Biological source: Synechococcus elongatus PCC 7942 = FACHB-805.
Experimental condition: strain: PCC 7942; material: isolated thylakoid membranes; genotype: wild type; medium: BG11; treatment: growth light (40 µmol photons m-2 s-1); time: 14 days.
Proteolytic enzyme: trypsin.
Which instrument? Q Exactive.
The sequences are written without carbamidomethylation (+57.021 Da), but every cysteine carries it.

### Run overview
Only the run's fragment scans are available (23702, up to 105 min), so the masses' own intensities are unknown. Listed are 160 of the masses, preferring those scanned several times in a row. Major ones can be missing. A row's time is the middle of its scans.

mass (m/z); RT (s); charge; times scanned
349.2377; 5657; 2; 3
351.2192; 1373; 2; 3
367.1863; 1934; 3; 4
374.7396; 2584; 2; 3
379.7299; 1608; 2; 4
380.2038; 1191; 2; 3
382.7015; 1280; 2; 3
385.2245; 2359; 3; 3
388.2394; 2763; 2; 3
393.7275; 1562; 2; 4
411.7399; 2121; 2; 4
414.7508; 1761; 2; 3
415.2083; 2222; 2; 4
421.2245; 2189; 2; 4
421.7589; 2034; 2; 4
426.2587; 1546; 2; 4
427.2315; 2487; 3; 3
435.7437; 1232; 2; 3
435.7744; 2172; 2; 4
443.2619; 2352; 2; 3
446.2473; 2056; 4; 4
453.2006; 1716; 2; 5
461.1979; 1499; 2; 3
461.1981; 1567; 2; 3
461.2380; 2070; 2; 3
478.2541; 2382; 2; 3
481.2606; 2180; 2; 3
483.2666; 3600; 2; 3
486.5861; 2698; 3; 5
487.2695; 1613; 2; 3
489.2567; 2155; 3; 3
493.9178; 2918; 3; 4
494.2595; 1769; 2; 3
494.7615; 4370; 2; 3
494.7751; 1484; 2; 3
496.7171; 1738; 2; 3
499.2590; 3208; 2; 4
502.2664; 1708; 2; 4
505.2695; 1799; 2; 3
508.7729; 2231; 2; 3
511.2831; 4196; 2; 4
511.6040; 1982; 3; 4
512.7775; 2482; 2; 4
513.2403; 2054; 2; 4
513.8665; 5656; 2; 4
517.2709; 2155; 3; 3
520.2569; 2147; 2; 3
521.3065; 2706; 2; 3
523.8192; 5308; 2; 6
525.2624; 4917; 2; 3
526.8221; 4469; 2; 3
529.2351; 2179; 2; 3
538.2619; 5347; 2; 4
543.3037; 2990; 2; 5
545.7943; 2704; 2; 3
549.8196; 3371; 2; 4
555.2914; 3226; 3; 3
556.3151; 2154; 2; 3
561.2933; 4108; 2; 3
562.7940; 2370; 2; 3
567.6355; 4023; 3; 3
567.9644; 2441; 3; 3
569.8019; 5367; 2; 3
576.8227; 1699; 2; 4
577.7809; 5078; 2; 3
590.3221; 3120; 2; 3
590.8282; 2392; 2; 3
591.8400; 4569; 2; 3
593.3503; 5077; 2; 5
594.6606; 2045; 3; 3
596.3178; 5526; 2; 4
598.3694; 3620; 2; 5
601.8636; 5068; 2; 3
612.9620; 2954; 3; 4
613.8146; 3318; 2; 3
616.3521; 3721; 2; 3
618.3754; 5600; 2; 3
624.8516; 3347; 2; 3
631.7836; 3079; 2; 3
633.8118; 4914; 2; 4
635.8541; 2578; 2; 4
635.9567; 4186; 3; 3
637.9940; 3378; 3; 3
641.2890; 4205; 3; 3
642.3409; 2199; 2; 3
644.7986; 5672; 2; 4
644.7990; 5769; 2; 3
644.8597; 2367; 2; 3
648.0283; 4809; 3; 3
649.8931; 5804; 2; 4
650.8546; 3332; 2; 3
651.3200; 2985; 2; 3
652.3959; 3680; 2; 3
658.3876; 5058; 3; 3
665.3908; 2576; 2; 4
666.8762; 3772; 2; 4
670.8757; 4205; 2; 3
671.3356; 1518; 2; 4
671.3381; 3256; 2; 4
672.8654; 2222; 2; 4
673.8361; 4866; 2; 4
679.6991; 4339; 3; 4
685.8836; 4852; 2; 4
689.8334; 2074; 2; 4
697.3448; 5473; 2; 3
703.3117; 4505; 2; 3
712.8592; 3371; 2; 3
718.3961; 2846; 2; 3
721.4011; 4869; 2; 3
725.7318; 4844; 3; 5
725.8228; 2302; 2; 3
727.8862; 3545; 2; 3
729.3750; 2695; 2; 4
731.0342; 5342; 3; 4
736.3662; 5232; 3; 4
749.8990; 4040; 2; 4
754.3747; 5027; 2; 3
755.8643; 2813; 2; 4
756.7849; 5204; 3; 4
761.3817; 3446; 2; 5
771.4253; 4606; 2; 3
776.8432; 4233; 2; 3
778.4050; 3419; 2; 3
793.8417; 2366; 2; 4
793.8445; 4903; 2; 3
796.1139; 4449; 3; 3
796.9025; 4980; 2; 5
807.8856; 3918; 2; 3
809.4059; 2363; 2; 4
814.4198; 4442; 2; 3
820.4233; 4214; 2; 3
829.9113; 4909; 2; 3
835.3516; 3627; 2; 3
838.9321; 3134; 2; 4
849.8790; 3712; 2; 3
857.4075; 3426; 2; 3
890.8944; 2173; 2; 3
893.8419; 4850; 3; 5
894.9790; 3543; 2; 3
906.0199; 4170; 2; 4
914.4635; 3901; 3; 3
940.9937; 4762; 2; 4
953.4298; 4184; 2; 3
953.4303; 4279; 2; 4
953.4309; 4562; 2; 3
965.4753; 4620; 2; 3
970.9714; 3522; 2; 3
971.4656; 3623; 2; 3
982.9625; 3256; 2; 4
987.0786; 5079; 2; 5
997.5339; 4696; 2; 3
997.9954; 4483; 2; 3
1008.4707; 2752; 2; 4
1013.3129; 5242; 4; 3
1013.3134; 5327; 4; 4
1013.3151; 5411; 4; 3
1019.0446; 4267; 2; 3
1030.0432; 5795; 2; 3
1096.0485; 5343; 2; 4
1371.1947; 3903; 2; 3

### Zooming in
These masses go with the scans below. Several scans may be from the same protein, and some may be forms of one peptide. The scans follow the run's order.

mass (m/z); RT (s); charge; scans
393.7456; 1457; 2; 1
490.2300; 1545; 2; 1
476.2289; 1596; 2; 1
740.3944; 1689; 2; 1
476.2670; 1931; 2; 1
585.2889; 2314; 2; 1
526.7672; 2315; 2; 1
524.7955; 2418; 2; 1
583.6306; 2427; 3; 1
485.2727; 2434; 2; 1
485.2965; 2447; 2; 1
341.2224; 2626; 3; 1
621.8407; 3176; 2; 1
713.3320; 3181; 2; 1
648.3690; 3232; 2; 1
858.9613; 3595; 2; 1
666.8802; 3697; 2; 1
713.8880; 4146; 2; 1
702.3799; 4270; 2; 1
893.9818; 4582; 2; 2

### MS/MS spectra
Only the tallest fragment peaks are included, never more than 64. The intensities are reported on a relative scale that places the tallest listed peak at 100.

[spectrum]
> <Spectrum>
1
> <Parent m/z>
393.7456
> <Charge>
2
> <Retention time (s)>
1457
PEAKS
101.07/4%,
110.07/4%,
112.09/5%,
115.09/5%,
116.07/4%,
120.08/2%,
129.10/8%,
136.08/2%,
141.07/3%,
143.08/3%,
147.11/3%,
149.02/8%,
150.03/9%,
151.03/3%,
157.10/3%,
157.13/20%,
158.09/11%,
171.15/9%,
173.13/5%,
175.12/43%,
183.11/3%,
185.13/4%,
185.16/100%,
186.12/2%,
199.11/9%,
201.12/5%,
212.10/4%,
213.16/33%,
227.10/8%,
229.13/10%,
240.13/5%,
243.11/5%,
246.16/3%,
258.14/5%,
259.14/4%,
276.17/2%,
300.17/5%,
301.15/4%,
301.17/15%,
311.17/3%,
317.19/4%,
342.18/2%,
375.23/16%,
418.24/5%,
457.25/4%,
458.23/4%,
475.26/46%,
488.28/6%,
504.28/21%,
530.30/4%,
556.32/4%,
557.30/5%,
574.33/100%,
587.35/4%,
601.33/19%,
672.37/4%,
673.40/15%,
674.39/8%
Possible peptides:
#1 IVVGTAAR | near certain
Labelled peaks: 112.09 imm. R-NH3, 115.09 int AA-CO, 129.10 int VG-CO, 143.08 int AA, 157.10 int VG, 158.09 y1-NH3, 175.12 y1, 185.16 a2, 213.16 b2, 229.13 y2-NH3, 240.13 int VGT-H2O, 246.16 y2, 258.14 int VGT, 300.17 y3-NH3, 301.15 int GTAA, 317.19 y3, 418.24 y4, 457.25 y5-H2O, 458.23 y5-NH3, 475.26 y5, 556.32 y6-H2O, 557.30 y6-NH3, 574.33 y6, 673.40 y7

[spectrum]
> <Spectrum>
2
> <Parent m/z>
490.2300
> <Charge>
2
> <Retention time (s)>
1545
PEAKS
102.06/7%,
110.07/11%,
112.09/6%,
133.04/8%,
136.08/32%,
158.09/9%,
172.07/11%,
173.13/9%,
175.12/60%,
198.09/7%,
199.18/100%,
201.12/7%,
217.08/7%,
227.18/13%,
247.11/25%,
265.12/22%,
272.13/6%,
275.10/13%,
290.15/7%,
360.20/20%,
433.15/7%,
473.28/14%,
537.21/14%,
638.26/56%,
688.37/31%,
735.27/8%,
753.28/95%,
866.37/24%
Possible peptides:
#1 LLDTSCDR | near certain
Labelled peaks: 112.09 imm. R-NH3, 133.04 imm. C(cam), 158.09 y1-NH3, 175.12 y1, 199.18 a2, 217.08 int DT, 227.18 b2, 272.13 y2-H2O, 290.15 y2, 433.15 y3-NH3, 537.21 y4, 638.26 y5, 735.27 y6-H2O, 753.28 y6, 866.37 y7

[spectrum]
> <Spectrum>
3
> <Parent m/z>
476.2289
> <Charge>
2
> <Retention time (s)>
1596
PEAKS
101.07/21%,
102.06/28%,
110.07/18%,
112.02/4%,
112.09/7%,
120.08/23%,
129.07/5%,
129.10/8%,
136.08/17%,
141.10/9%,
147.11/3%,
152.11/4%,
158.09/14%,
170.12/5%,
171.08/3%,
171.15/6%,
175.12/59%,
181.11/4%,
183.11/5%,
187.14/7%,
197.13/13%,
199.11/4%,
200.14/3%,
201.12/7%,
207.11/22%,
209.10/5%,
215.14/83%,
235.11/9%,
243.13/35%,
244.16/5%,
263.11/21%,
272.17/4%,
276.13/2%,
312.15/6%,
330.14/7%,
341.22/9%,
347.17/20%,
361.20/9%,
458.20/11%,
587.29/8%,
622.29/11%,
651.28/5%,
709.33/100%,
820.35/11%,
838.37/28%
Possible peptides:
#1 LESFQGDR | very likely
Labelled peaks: 101.07 imm. Q, 102.06 imm. E, 112.09 imm. R-NH3, 120.08 imm. F, 158.09 y1-NH3, 175.12 y1, 207.11 int SF-CO, 215.14 a2, 235.11 int SF, 243.13 b2, 276.13 int FQ, 312.15 b3-H2O, 330.14 y3-NH3, 347.17 y3, 458.20 y4-NH3, 622.29 y5, 709.33 y6, 820.35 y7-H2O, 838.37 y7

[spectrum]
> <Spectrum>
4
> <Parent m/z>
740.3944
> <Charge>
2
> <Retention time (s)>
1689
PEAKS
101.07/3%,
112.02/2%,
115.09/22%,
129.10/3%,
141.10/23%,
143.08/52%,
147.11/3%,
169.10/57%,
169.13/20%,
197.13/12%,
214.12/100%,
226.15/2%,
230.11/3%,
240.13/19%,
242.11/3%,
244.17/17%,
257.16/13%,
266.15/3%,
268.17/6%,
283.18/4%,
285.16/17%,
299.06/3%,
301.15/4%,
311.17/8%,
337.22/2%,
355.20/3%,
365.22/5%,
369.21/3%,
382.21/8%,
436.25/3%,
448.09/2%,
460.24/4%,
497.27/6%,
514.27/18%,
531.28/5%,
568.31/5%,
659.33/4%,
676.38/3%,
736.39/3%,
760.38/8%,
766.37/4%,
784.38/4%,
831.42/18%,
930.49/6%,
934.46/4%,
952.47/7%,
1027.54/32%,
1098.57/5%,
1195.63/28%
Possible peptides:
#1 AAAAPAPVATQASEPK | near certain
Labelled peaks: 101.07 imm. Q, 115.09 a2, 129.10 y1-H2O, 141.10 int AP-CO, 143.08 b2, 147.11 y1, 169.10 int AP, 169.13 int PV-CO, 197.13 int PV, 214.12 b3, 226.15 y2-H2O, 230.11 int TQ, 240.13 int AAP, 244.17 y2, 257.16 a4, 266.15 int PAP, 268.17 int APV, 285.16 b4, 301.15 int ATQ, 311.17 int AAAP, 355.20 y3-H2O, 365.22 int PAPV, 369.21 int PVAT, 382.21 b5, 436.25 int PAPVA, 460.24 y4, 497.27 int PVATQ, 514.27 y10^2, 531.28 y5, 568.31 int PVATQA, 659.33 y6, 760.38 y7, 831.42 y8, 930.49 y9, 1027.54 y10, 1098.57 y11, 1195.63 y12

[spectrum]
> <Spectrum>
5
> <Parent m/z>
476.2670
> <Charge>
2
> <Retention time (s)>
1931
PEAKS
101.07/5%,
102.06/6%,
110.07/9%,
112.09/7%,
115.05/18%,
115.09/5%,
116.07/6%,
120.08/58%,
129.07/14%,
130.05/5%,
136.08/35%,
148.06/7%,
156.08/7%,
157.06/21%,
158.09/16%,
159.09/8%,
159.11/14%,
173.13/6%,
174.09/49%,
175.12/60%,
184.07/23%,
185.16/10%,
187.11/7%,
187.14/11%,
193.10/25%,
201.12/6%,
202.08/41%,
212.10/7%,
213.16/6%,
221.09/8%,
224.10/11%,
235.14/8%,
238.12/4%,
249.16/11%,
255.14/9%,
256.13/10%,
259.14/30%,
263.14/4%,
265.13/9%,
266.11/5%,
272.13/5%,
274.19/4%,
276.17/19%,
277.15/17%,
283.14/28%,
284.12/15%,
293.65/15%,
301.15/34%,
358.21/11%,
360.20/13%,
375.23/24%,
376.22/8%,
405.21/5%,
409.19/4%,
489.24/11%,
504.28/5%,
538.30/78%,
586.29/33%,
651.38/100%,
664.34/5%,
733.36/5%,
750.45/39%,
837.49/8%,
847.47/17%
Possible peptides:
#1 QTALSYIR | very likely
Labelled peaks: 101.07 a1, 112.09 imm. R-NH3, 136.08 imm. Y, 158.09 y1-NH3, 175.12 y1, 212.10 b2-H2O, 283.14 b3-H2O, 284.12 b3-NH3, 301.15 b3, 538.30 y4, 651.38 y5

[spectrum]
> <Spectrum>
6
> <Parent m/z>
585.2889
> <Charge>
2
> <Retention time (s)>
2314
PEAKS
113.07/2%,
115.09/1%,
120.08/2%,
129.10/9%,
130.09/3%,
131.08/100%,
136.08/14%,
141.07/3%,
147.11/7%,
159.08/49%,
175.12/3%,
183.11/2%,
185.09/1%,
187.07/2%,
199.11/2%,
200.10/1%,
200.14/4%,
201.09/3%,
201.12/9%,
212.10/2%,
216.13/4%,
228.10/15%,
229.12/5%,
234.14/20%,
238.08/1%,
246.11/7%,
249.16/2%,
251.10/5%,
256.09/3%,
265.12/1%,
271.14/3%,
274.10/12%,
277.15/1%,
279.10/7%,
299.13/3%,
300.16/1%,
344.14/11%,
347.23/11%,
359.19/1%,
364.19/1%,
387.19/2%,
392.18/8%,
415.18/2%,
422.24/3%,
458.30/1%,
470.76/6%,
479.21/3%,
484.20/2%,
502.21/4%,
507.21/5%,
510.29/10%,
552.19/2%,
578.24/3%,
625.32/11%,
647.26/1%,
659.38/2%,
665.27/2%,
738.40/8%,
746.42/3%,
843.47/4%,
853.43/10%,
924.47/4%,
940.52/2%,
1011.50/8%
Possible peptides: none found
Some peaks fit a peptide that may have been co-isolated: NLPPSAGGLVSR, 2+, precursor 584.33. Ions: 175.12 y1, 422.24 b4, 659.38 y7, 746.42 y8, 843.47 y9, 940.52 y10

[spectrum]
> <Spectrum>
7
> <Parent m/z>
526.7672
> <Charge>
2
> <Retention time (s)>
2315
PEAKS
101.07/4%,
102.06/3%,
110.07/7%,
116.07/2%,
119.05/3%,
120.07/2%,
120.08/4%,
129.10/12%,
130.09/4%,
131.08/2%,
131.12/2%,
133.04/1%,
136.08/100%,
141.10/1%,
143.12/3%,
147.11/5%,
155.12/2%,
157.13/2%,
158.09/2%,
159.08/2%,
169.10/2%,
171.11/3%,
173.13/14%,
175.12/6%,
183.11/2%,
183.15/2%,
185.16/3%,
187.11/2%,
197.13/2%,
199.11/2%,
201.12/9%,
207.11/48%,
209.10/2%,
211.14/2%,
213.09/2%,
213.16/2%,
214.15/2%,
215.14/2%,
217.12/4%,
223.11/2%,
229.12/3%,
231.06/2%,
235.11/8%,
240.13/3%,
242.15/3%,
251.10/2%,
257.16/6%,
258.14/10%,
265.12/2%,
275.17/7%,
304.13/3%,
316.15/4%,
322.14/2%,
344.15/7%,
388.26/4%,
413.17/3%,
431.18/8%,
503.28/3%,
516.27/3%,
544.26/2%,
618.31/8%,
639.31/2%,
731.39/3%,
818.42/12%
Possible peptides:
#1 AYSIDDLQK | near certain
Labelled peaks: 101.07 imm. Q, 129.10 y1-H2O, 130.09 y1-NH3, 136.08 imm. Y, 147.11 y1, 173.13 int SI-CO, 183.11 int SI-H2O, 201.12 int SI, 207.11 a2, 214.15 int LQ-CO, 223.11 int YS-CO, 229.12 int ID, 231.06 int DD, 235.11 b2, 242.15 int LQ, 251.10 int YS, 257.16 y2-H2O, 258.14 y2-NH3, 275.17 y2, 304.13 b3-H2O, 316.15 int SID, 322.14 b3, 344.15 int IDD, 388.26 y3, 431.18 int SIDD, 503.28 y4, 618.31 y5, 731.39 y6, 818.42 y7

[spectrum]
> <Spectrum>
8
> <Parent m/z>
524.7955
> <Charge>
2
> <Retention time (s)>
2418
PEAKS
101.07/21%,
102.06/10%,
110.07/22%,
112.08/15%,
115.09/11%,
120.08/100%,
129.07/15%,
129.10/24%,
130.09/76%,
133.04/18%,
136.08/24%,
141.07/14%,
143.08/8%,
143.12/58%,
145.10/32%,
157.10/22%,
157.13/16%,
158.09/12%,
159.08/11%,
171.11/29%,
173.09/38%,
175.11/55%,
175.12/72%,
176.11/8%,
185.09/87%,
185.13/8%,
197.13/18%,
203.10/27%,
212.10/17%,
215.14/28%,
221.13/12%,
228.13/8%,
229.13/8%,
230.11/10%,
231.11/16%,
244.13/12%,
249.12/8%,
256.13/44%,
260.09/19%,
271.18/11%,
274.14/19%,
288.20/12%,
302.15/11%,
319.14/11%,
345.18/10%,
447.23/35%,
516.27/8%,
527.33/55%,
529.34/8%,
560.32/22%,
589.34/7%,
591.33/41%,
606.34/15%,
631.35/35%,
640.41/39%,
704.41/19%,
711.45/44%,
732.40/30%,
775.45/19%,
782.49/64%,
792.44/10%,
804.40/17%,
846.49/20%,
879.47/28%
Possible peptides:
#1 TTAALGM[Oxidation]VLR | near certain
Labelled peaks: 158.09 y1-NH3, 175.11 a2, 175.12 y1, 185.09 b2-H2O, 203.10 b2, 244.13 int TAA, 256.13 b3-H2O, 271.18 y2-NH3, 274.14 b3, 288.20 y2, 345.18 b4, 527.33 y5-CH4SO, 591.33 y5, 640.41 y6-CH4SO, 704.41 y6, 711.45 y7-CH4SO, 775.45 y7, 782.49 y8-CH4SO, 846.49 y8

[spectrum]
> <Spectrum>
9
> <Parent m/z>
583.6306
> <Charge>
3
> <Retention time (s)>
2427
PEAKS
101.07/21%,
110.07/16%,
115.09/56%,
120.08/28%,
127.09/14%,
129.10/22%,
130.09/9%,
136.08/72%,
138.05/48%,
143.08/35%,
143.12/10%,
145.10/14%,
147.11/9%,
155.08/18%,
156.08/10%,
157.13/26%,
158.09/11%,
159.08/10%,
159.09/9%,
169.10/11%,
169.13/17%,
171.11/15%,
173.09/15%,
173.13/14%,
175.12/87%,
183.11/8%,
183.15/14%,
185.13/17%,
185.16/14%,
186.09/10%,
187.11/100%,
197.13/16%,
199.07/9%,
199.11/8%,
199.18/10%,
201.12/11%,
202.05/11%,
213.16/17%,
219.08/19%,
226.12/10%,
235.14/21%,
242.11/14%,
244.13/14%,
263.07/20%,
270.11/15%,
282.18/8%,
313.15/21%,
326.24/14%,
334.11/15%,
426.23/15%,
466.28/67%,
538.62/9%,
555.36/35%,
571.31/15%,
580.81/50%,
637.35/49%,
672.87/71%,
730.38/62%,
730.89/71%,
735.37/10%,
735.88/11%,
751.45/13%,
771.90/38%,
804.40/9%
Possible peptides:
#1 AAM[Oxidation]DALNDYGRPAIVR | near certain
Labelled peaks: 115.09 a2, 136.08 imm. Y, 143.08 b2, 158.09 y1-NH3, 175.12 y1, 226.12 b3-CH4SO, 282.18 int PAI, 334.11 int AM[Oxidation]D, 466.28 y8^2, 555.36 y5, 580.81 y10^2, 637.35 y11^2, 672.87 y12^2, 730.38 y13^2, 730.89 y13^2 isotope, 751.45 y7-NH3

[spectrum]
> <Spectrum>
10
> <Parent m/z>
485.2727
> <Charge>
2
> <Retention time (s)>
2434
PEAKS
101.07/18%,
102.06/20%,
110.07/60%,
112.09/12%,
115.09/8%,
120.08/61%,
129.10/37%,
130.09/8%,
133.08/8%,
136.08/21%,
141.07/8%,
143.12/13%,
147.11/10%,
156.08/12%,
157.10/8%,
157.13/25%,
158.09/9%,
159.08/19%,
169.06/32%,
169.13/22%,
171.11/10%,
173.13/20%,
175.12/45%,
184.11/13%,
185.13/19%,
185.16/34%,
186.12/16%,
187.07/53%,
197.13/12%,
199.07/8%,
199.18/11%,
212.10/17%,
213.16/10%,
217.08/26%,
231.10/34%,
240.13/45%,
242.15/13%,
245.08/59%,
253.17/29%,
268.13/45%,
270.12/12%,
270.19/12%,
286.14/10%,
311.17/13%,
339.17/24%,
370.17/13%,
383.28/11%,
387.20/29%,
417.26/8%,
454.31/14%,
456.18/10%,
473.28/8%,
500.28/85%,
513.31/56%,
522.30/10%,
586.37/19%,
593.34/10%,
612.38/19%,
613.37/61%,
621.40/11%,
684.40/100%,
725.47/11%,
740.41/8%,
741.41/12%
Possible peptides:
#1 EGVALIRPD | near certain
Labelled peaks: 102.06 a1, 112.09 imm. R-NH3, 159.08 a2, 169.06 b2-H2O, 187.07 b2, 231.10 y2, 268.13 b3-H2O, 286.14 b3, 339.17 b4-H2O, 370.17 y3-NH3, 383.28 int LIR, 387.20 y3, 454.31 int ALIR, 500.28 y4, 613.37 y5, 684.40 y6

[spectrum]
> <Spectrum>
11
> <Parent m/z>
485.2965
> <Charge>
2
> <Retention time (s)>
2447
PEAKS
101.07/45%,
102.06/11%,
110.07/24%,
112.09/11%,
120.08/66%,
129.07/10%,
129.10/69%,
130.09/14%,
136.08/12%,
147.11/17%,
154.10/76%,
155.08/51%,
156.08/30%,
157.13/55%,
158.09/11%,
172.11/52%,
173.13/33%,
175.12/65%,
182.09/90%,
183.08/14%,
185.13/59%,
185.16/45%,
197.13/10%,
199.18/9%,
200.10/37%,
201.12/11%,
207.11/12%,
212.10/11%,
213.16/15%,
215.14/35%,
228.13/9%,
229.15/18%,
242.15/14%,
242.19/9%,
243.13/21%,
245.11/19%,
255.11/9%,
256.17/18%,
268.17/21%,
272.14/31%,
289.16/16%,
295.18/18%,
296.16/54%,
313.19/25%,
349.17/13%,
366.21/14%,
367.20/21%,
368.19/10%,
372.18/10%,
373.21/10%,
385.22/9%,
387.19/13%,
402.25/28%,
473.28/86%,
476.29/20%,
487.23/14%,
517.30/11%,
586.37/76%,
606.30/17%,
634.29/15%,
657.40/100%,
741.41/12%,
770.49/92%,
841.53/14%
Possible peptides:
#1 QALALAINR | near certain
Labelled peaks: 101.07 a1, 112.09 imm. R-NH3, 157.13 int AL-CO, 158.09 y1-NH3, 172.11 a2, 175.12 y1, 182.09 b2-H2O, 183.08 b2-NH3, 185.13 int AL, 200.10 b2, 228.13 int IN, 256.17 int ALA, 272.14 y2-NH3, 289.16 y2, 295.18 b3-H2O, 296.16 b3-NH3, 313.19 b3, 366.21 b4-H2O, 367.20 b4-NH3, 385.22 y3-NH3, 402.25 y3, 473.28 y4, 476.29 p-H2O^2, 586.37 y5, 657.40 y6, 770.49 y7, 841.53 y8

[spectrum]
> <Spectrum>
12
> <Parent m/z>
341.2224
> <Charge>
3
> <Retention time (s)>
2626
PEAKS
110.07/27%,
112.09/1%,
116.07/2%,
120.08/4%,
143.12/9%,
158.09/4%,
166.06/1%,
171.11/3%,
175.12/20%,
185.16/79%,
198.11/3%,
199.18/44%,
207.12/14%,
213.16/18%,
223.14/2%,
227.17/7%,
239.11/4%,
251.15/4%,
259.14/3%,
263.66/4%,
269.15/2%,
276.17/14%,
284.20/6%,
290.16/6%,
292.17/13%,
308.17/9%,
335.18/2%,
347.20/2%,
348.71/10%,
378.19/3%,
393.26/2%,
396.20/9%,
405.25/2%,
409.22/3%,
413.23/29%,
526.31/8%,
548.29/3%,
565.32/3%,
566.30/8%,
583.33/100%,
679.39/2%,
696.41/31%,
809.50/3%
Possible peptides:
#1 LVLIGIHTR | near certain
Labelled peaks: 110.07 imm. H, 112.09 imm. R-NH3, 143.12 int IG-CO, 158.09 y1-NH3, 171.11 int IG, 175.12 y1, 185.16 a2, 198.11 y3-H2O^2, 199.18 int LI-CO, 207.12 y3^2, 213.16 b2, 227.17 int LI, 239.11 int HT, 251.15 int IH, 259.14 y2-NH3, 263.66 y4^2, 276.17 y2, 284.20 int LIG, 292.17 y5^2, 308.17 int GIH, 348.71 y6^2, 396.20 y3-NH3, 405.25 y7^2, 409.22 int GIHT, 413.23 y3, 526.31 y4, 565.32 y5-H2O, 566.30 y5-NH3, 583.33 y5, 679.39 y6-NH3, 696.41 y6, 809.50 y7

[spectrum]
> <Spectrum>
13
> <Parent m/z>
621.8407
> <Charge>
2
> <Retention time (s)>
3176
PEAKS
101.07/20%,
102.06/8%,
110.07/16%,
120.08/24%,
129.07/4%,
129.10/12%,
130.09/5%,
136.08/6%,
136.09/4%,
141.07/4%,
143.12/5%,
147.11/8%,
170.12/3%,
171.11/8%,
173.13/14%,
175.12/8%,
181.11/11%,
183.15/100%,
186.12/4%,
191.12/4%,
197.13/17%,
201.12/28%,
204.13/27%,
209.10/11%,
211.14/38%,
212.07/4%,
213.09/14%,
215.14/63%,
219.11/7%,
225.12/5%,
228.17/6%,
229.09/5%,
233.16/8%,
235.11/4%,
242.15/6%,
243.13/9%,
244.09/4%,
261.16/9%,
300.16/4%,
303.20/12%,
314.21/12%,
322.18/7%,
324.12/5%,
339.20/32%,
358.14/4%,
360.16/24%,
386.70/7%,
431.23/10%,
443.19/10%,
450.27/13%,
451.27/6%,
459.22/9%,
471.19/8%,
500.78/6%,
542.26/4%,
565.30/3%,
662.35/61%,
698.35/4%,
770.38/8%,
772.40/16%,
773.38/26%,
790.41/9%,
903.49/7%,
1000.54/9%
Possible peptides:
#1 ELPIQPDFVGK | near certain
Labelled peaks: 101.07 imm. Q, 102.06 a1, 120.08 imm. F, 129.10 y1-H2O, 130.09 y1-NH3, 147.11 y1, 186.12 y2-H2O, 204.13 y2, 215.14 a2, 225.12 b2-H2O, 243.13 b2, 303.20 y3, 322.18 b3-H2O, 339.20 int PIQ, 360.16 int PDF, 386.70 y7-H2O^2, 450.27 y4, 459.22 int PDFV, 500.78 y9^2, 565.30 y5, 662.35 y6, 698.35 int PIQPDF, 772.40 y7-H2O, 773.38 y7-NH3, 790.41 y7, 903.49 y8, 1000.54 y9

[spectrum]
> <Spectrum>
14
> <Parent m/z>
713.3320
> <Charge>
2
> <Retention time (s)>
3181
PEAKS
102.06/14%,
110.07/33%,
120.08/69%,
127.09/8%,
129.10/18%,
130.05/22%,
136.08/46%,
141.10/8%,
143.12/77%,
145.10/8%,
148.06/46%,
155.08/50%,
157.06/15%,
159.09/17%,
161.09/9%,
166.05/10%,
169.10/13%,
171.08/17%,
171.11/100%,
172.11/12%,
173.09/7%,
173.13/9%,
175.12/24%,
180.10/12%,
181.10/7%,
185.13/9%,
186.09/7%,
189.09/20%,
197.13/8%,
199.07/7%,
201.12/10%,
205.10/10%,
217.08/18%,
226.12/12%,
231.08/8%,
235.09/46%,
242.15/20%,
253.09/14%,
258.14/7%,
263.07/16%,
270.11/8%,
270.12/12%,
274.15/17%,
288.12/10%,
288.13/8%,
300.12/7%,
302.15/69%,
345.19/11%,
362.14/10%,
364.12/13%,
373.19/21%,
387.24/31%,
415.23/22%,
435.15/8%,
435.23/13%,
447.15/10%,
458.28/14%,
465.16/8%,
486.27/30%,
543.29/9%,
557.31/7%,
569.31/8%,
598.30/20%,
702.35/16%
Possible peptides: not identified

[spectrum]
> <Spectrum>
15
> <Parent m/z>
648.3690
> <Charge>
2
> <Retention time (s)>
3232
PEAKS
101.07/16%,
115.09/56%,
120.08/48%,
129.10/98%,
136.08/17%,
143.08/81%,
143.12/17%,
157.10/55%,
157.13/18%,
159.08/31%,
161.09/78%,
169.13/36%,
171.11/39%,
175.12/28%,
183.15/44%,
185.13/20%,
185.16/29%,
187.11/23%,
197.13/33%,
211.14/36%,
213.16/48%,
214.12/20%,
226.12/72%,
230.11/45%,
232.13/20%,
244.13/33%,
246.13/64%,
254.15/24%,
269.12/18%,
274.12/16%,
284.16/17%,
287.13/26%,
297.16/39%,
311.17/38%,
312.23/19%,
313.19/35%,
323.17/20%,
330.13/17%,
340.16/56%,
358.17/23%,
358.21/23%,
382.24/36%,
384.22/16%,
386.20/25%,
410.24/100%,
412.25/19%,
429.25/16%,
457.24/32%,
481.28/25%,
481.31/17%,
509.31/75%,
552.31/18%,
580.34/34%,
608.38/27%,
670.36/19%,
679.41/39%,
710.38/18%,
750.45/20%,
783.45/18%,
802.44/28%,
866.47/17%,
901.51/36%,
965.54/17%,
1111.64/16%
Possible peptides: unassigned

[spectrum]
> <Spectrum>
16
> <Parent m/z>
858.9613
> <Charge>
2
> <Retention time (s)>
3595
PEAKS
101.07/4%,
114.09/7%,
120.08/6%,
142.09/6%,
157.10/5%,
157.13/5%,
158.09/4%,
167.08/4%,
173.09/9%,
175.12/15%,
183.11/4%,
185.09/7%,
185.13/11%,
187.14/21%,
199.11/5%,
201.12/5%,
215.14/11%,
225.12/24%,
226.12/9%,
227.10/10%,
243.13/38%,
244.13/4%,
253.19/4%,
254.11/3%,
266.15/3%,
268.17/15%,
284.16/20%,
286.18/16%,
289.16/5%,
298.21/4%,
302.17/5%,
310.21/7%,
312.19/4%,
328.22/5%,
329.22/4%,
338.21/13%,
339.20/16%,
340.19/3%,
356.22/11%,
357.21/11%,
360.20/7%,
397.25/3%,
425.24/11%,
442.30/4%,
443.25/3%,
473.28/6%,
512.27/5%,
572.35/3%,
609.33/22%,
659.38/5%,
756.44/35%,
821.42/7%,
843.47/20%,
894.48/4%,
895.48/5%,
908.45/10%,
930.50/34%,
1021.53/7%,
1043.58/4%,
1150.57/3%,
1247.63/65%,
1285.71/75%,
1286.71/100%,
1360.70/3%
Possible peptides:
#1 LATALPEISPDGLTYR | near certain
Labelled peaks: 157.13 a2, 158.09 y1-NH3, 175.12 y1, 185.13 b2, 226.12 int ATA-H2O, 244.13 int ATA, 268.17 b3-H2O, 286.18 b3, 329.22 a4, 339.20 b4-H2O, 340.19 int LPE, 357.21 b4, 609.33 y5, 821.42 y7, 908.45 y8, 1021.53 y9, 1150.57 y10, 1247.63 y11, 1360.70 y12

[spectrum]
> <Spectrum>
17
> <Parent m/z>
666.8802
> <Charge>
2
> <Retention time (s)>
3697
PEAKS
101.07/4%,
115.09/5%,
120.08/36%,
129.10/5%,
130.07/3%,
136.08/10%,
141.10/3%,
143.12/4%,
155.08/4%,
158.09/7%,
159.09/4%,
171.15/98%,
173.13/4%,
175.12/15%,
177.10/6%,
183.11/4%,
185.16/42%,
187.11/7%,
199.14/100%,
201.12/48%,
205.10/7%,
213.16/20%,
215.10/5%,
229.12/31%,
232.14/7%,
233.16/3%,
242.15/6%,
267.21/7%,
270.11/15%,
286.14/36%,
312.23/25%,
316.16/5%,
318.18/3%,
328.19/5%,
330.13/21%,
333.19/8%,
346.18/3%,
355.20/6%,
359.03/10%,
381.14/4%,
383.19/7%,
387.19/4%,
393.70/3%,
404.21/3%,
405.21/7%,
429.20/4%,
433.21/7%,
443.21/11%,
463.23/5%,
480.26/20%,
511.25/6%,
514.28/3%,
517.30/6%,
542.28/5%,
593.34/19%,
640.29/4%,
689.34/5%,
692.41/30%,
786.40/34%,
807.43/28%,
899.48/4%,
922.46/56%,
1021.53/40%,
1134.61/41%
Possible peptides:
#1 VVLVDDVIFTGR | near certain
Labelled peaks: 120.08 imm. F, 158.09 y1-NH3, 171.15 a2, 175.12 y1, 185.16 int VL-CO, 187.11 int VD-CO, 199.14 b2, 213.16 int VL, 215.10 int VD, 232.14 y2, 312.23 b3, 316.16 y3-NH3, 328.19 int LVD, 330.13 int VDD, 333.19 y3, 429.20 int VDDV, 443.21 int LVDD, 463.23 y4-NH3, 480.26 y4, 593.34 y5, 692.41 y6, 807.43 y7, 922.46 y8, 1021.53 y9, 1134.61 y10

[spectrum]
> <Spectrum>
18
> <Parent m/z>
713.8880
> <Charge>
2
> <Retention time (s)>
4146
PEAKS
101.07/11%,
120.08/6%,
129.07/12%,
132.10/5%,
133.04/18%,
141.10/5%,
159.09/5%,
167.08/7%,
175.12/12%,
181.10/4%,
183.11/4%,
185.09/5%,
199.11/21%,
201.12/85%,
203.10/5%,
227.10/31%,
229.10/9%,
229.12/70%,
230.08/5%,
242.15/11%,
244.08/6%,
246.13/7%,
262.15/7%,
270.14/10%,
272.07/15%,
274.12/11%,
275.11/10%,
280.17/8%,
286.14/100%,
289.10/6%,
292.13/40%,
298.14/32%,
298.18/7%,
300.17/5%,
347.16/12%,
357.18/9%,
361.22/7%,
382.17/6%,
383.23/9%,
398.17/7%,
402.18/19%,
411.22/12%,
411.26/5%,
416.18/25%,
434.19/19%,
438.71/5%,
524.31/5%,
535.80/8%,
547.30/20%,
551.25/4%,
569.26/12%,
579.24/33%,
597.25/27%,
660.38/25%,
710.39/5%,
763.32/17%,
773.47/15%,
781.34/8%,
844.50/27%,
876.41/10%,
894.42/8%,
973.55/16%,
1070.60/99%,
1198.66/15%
Possible peptides: no reliable match

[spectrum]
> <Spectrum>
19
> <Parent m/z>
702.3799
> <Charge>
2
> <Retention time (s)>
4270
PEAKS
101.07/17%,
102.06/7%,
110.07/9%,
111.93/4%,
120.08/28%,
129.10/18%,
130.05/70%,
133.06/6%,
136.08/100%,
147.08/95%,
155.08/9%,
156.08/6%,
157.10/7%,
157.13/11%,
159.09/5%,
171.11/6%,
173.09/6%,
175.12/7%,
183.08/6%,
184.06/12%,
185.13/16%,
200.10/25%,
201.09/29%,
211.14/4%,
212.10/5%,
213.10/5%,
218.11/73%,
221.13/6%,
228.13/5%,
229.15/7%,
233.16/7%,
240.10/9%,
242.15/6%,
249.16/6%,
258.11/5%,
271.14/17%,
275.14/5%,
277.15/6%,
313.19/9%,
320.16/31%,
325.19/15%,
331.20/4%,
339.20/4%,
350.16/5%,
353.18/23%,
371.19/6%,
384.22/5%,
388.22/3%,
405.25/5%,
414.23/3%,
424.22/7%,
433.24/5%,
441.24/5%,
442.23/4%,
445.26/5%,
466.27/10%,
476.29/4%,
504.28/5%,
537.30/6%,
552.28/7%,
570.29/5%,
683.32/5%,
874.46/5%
Possible peptides:
#1 GVYLAEGLAQAIAQ | near certain
Labelled peaks: 101.07 imm. Q, 102.06 imm. E, 129.10 a2, 130.05 y1-NH3, 136.08 imm. Y, 147.08 y1, 157.10 b2, 157.13 int LA-CO, 171.11 int GL, 185.13 int LA, 200.10 y2-H2O, 201.09 y2-NH3, 218.11 y2, 240.10 int AEG-H2O, 242.15 int GLA, 249.16 int YL-CO, 258.11 int AEG, 271.14 int AQA, 277.15 int YL, 313.19 y3-H2O, 320.16 b3, 331.20 y3, 371.19 int LAEG, 384.22 y4-H2O, 405.25 a4, 433.24 b4, 476.29 a5, 504.28 b5, 874.46 b9

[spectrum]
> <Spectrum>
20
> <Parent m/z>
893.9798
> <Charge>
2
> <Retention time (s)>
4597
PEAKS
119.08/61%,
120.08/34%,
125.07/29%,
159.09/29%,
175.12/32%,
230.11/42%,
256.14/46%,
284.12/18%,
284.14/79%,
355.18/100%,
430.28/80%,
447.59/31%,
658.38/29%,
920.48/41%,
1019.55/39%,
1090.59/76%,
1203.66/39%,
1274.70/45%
Possible peptides:
#1 TQPWAIAVFDIDGVVR | near certain
Labelled peaks: 120.08 imm. F, 159.09 imm. W, 175.12 y1, 230.11 b2, 256.14 int PW-CO, 284.14 int PW, 355.18 int PWA, 430.28 y4, 658.38 y6, 920.48 y8, 1019.55 y9, 1090.59 y10, 1203.66 y11, 1274.70 y12

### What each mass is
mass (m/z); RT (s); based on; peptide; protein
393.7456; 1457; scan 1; IVVGTAAR; Periplasmic oligopeptide-binding (Q31Q16)
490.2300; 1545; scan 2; LLDTSCDR; rpsJ
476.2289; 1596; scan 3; LESFQGDR; Periplasmic oligopeptide-binding (Q31Q16)
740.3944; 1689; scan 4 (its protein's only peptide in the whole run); AAAAPAPVATQASEPK; DUF3464 domain-containing protein (Q31KT9) (rests on one peptide)
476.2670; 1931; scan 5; QTALSYIR; Cob(I)yrinic acid a,c-diamide adenosyltransferase (Q31PN2)
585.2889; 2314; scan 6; unassigned; -
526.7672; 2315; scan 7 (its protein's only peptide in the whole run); AYSIDDLQK; Membrane-associated protein (Q31ND1) (rests on one peptide)
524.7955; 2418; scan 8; TTAALGM[Oxidation]VLR; Cob(I)yrinic acid a,c-diamide adenosyltransferase (Q31PN2)
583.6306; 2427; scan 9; AAM[Oxidation]DALNDYGRPAIVR; pyrR
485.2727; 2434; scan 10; EGVALIRPD; pyrR
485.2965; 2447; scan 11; QALALAINR; Periplasmic oligopeptide-binding (Q31Q16)
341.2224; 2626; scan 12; LVLIGIHTR; pyrR
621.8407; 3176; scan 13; ELPIQPDFVGK; pyrR
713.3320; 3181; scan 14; unassigned; -
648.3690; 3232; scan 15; unassigned; -
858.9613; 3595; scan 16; LATALPEISPDGLTYR; Periplasmic oligopeptide-binding (Q31Q16)
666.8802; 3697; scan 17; VVLVDDVIFTGR; pyrR
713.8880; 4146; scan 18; unassigned; -
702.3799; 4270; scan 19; GVYLAEGLAQAIAQ; pyrR
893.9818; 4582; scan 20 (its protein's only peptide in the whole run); TQPWAIAVFDIDGVVR; HAD-superfamily subfamily IA (Q31KP3) (rests on one peptide)

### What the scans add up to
- Scans 1, 3, 11 and 16: 4 peptides of Periplasmic oligopeptide-binding (Synpcc7942_0821, Q31Q16). These scans cover residues 35-42, 81-96, 197-204 and 296-304 of its 533 residues.
- Scans 5 and 8: 2 peptides of Cob(I)yrinic acid a,c-diamide adenosyltransferase (Synpcc7942_0957, Q31PN2). These scans cover residues 58-67 and 128-135 of its 215 residues.
- Scans 9, 10, 12, 13, 17 and 19: 6 peptides of Bifunctional protein PyrR (pyrR, Q31NM0). These scans cover residues 35-57, 99-110, 114-129, 140-150 and 171-179 of its 179 residues.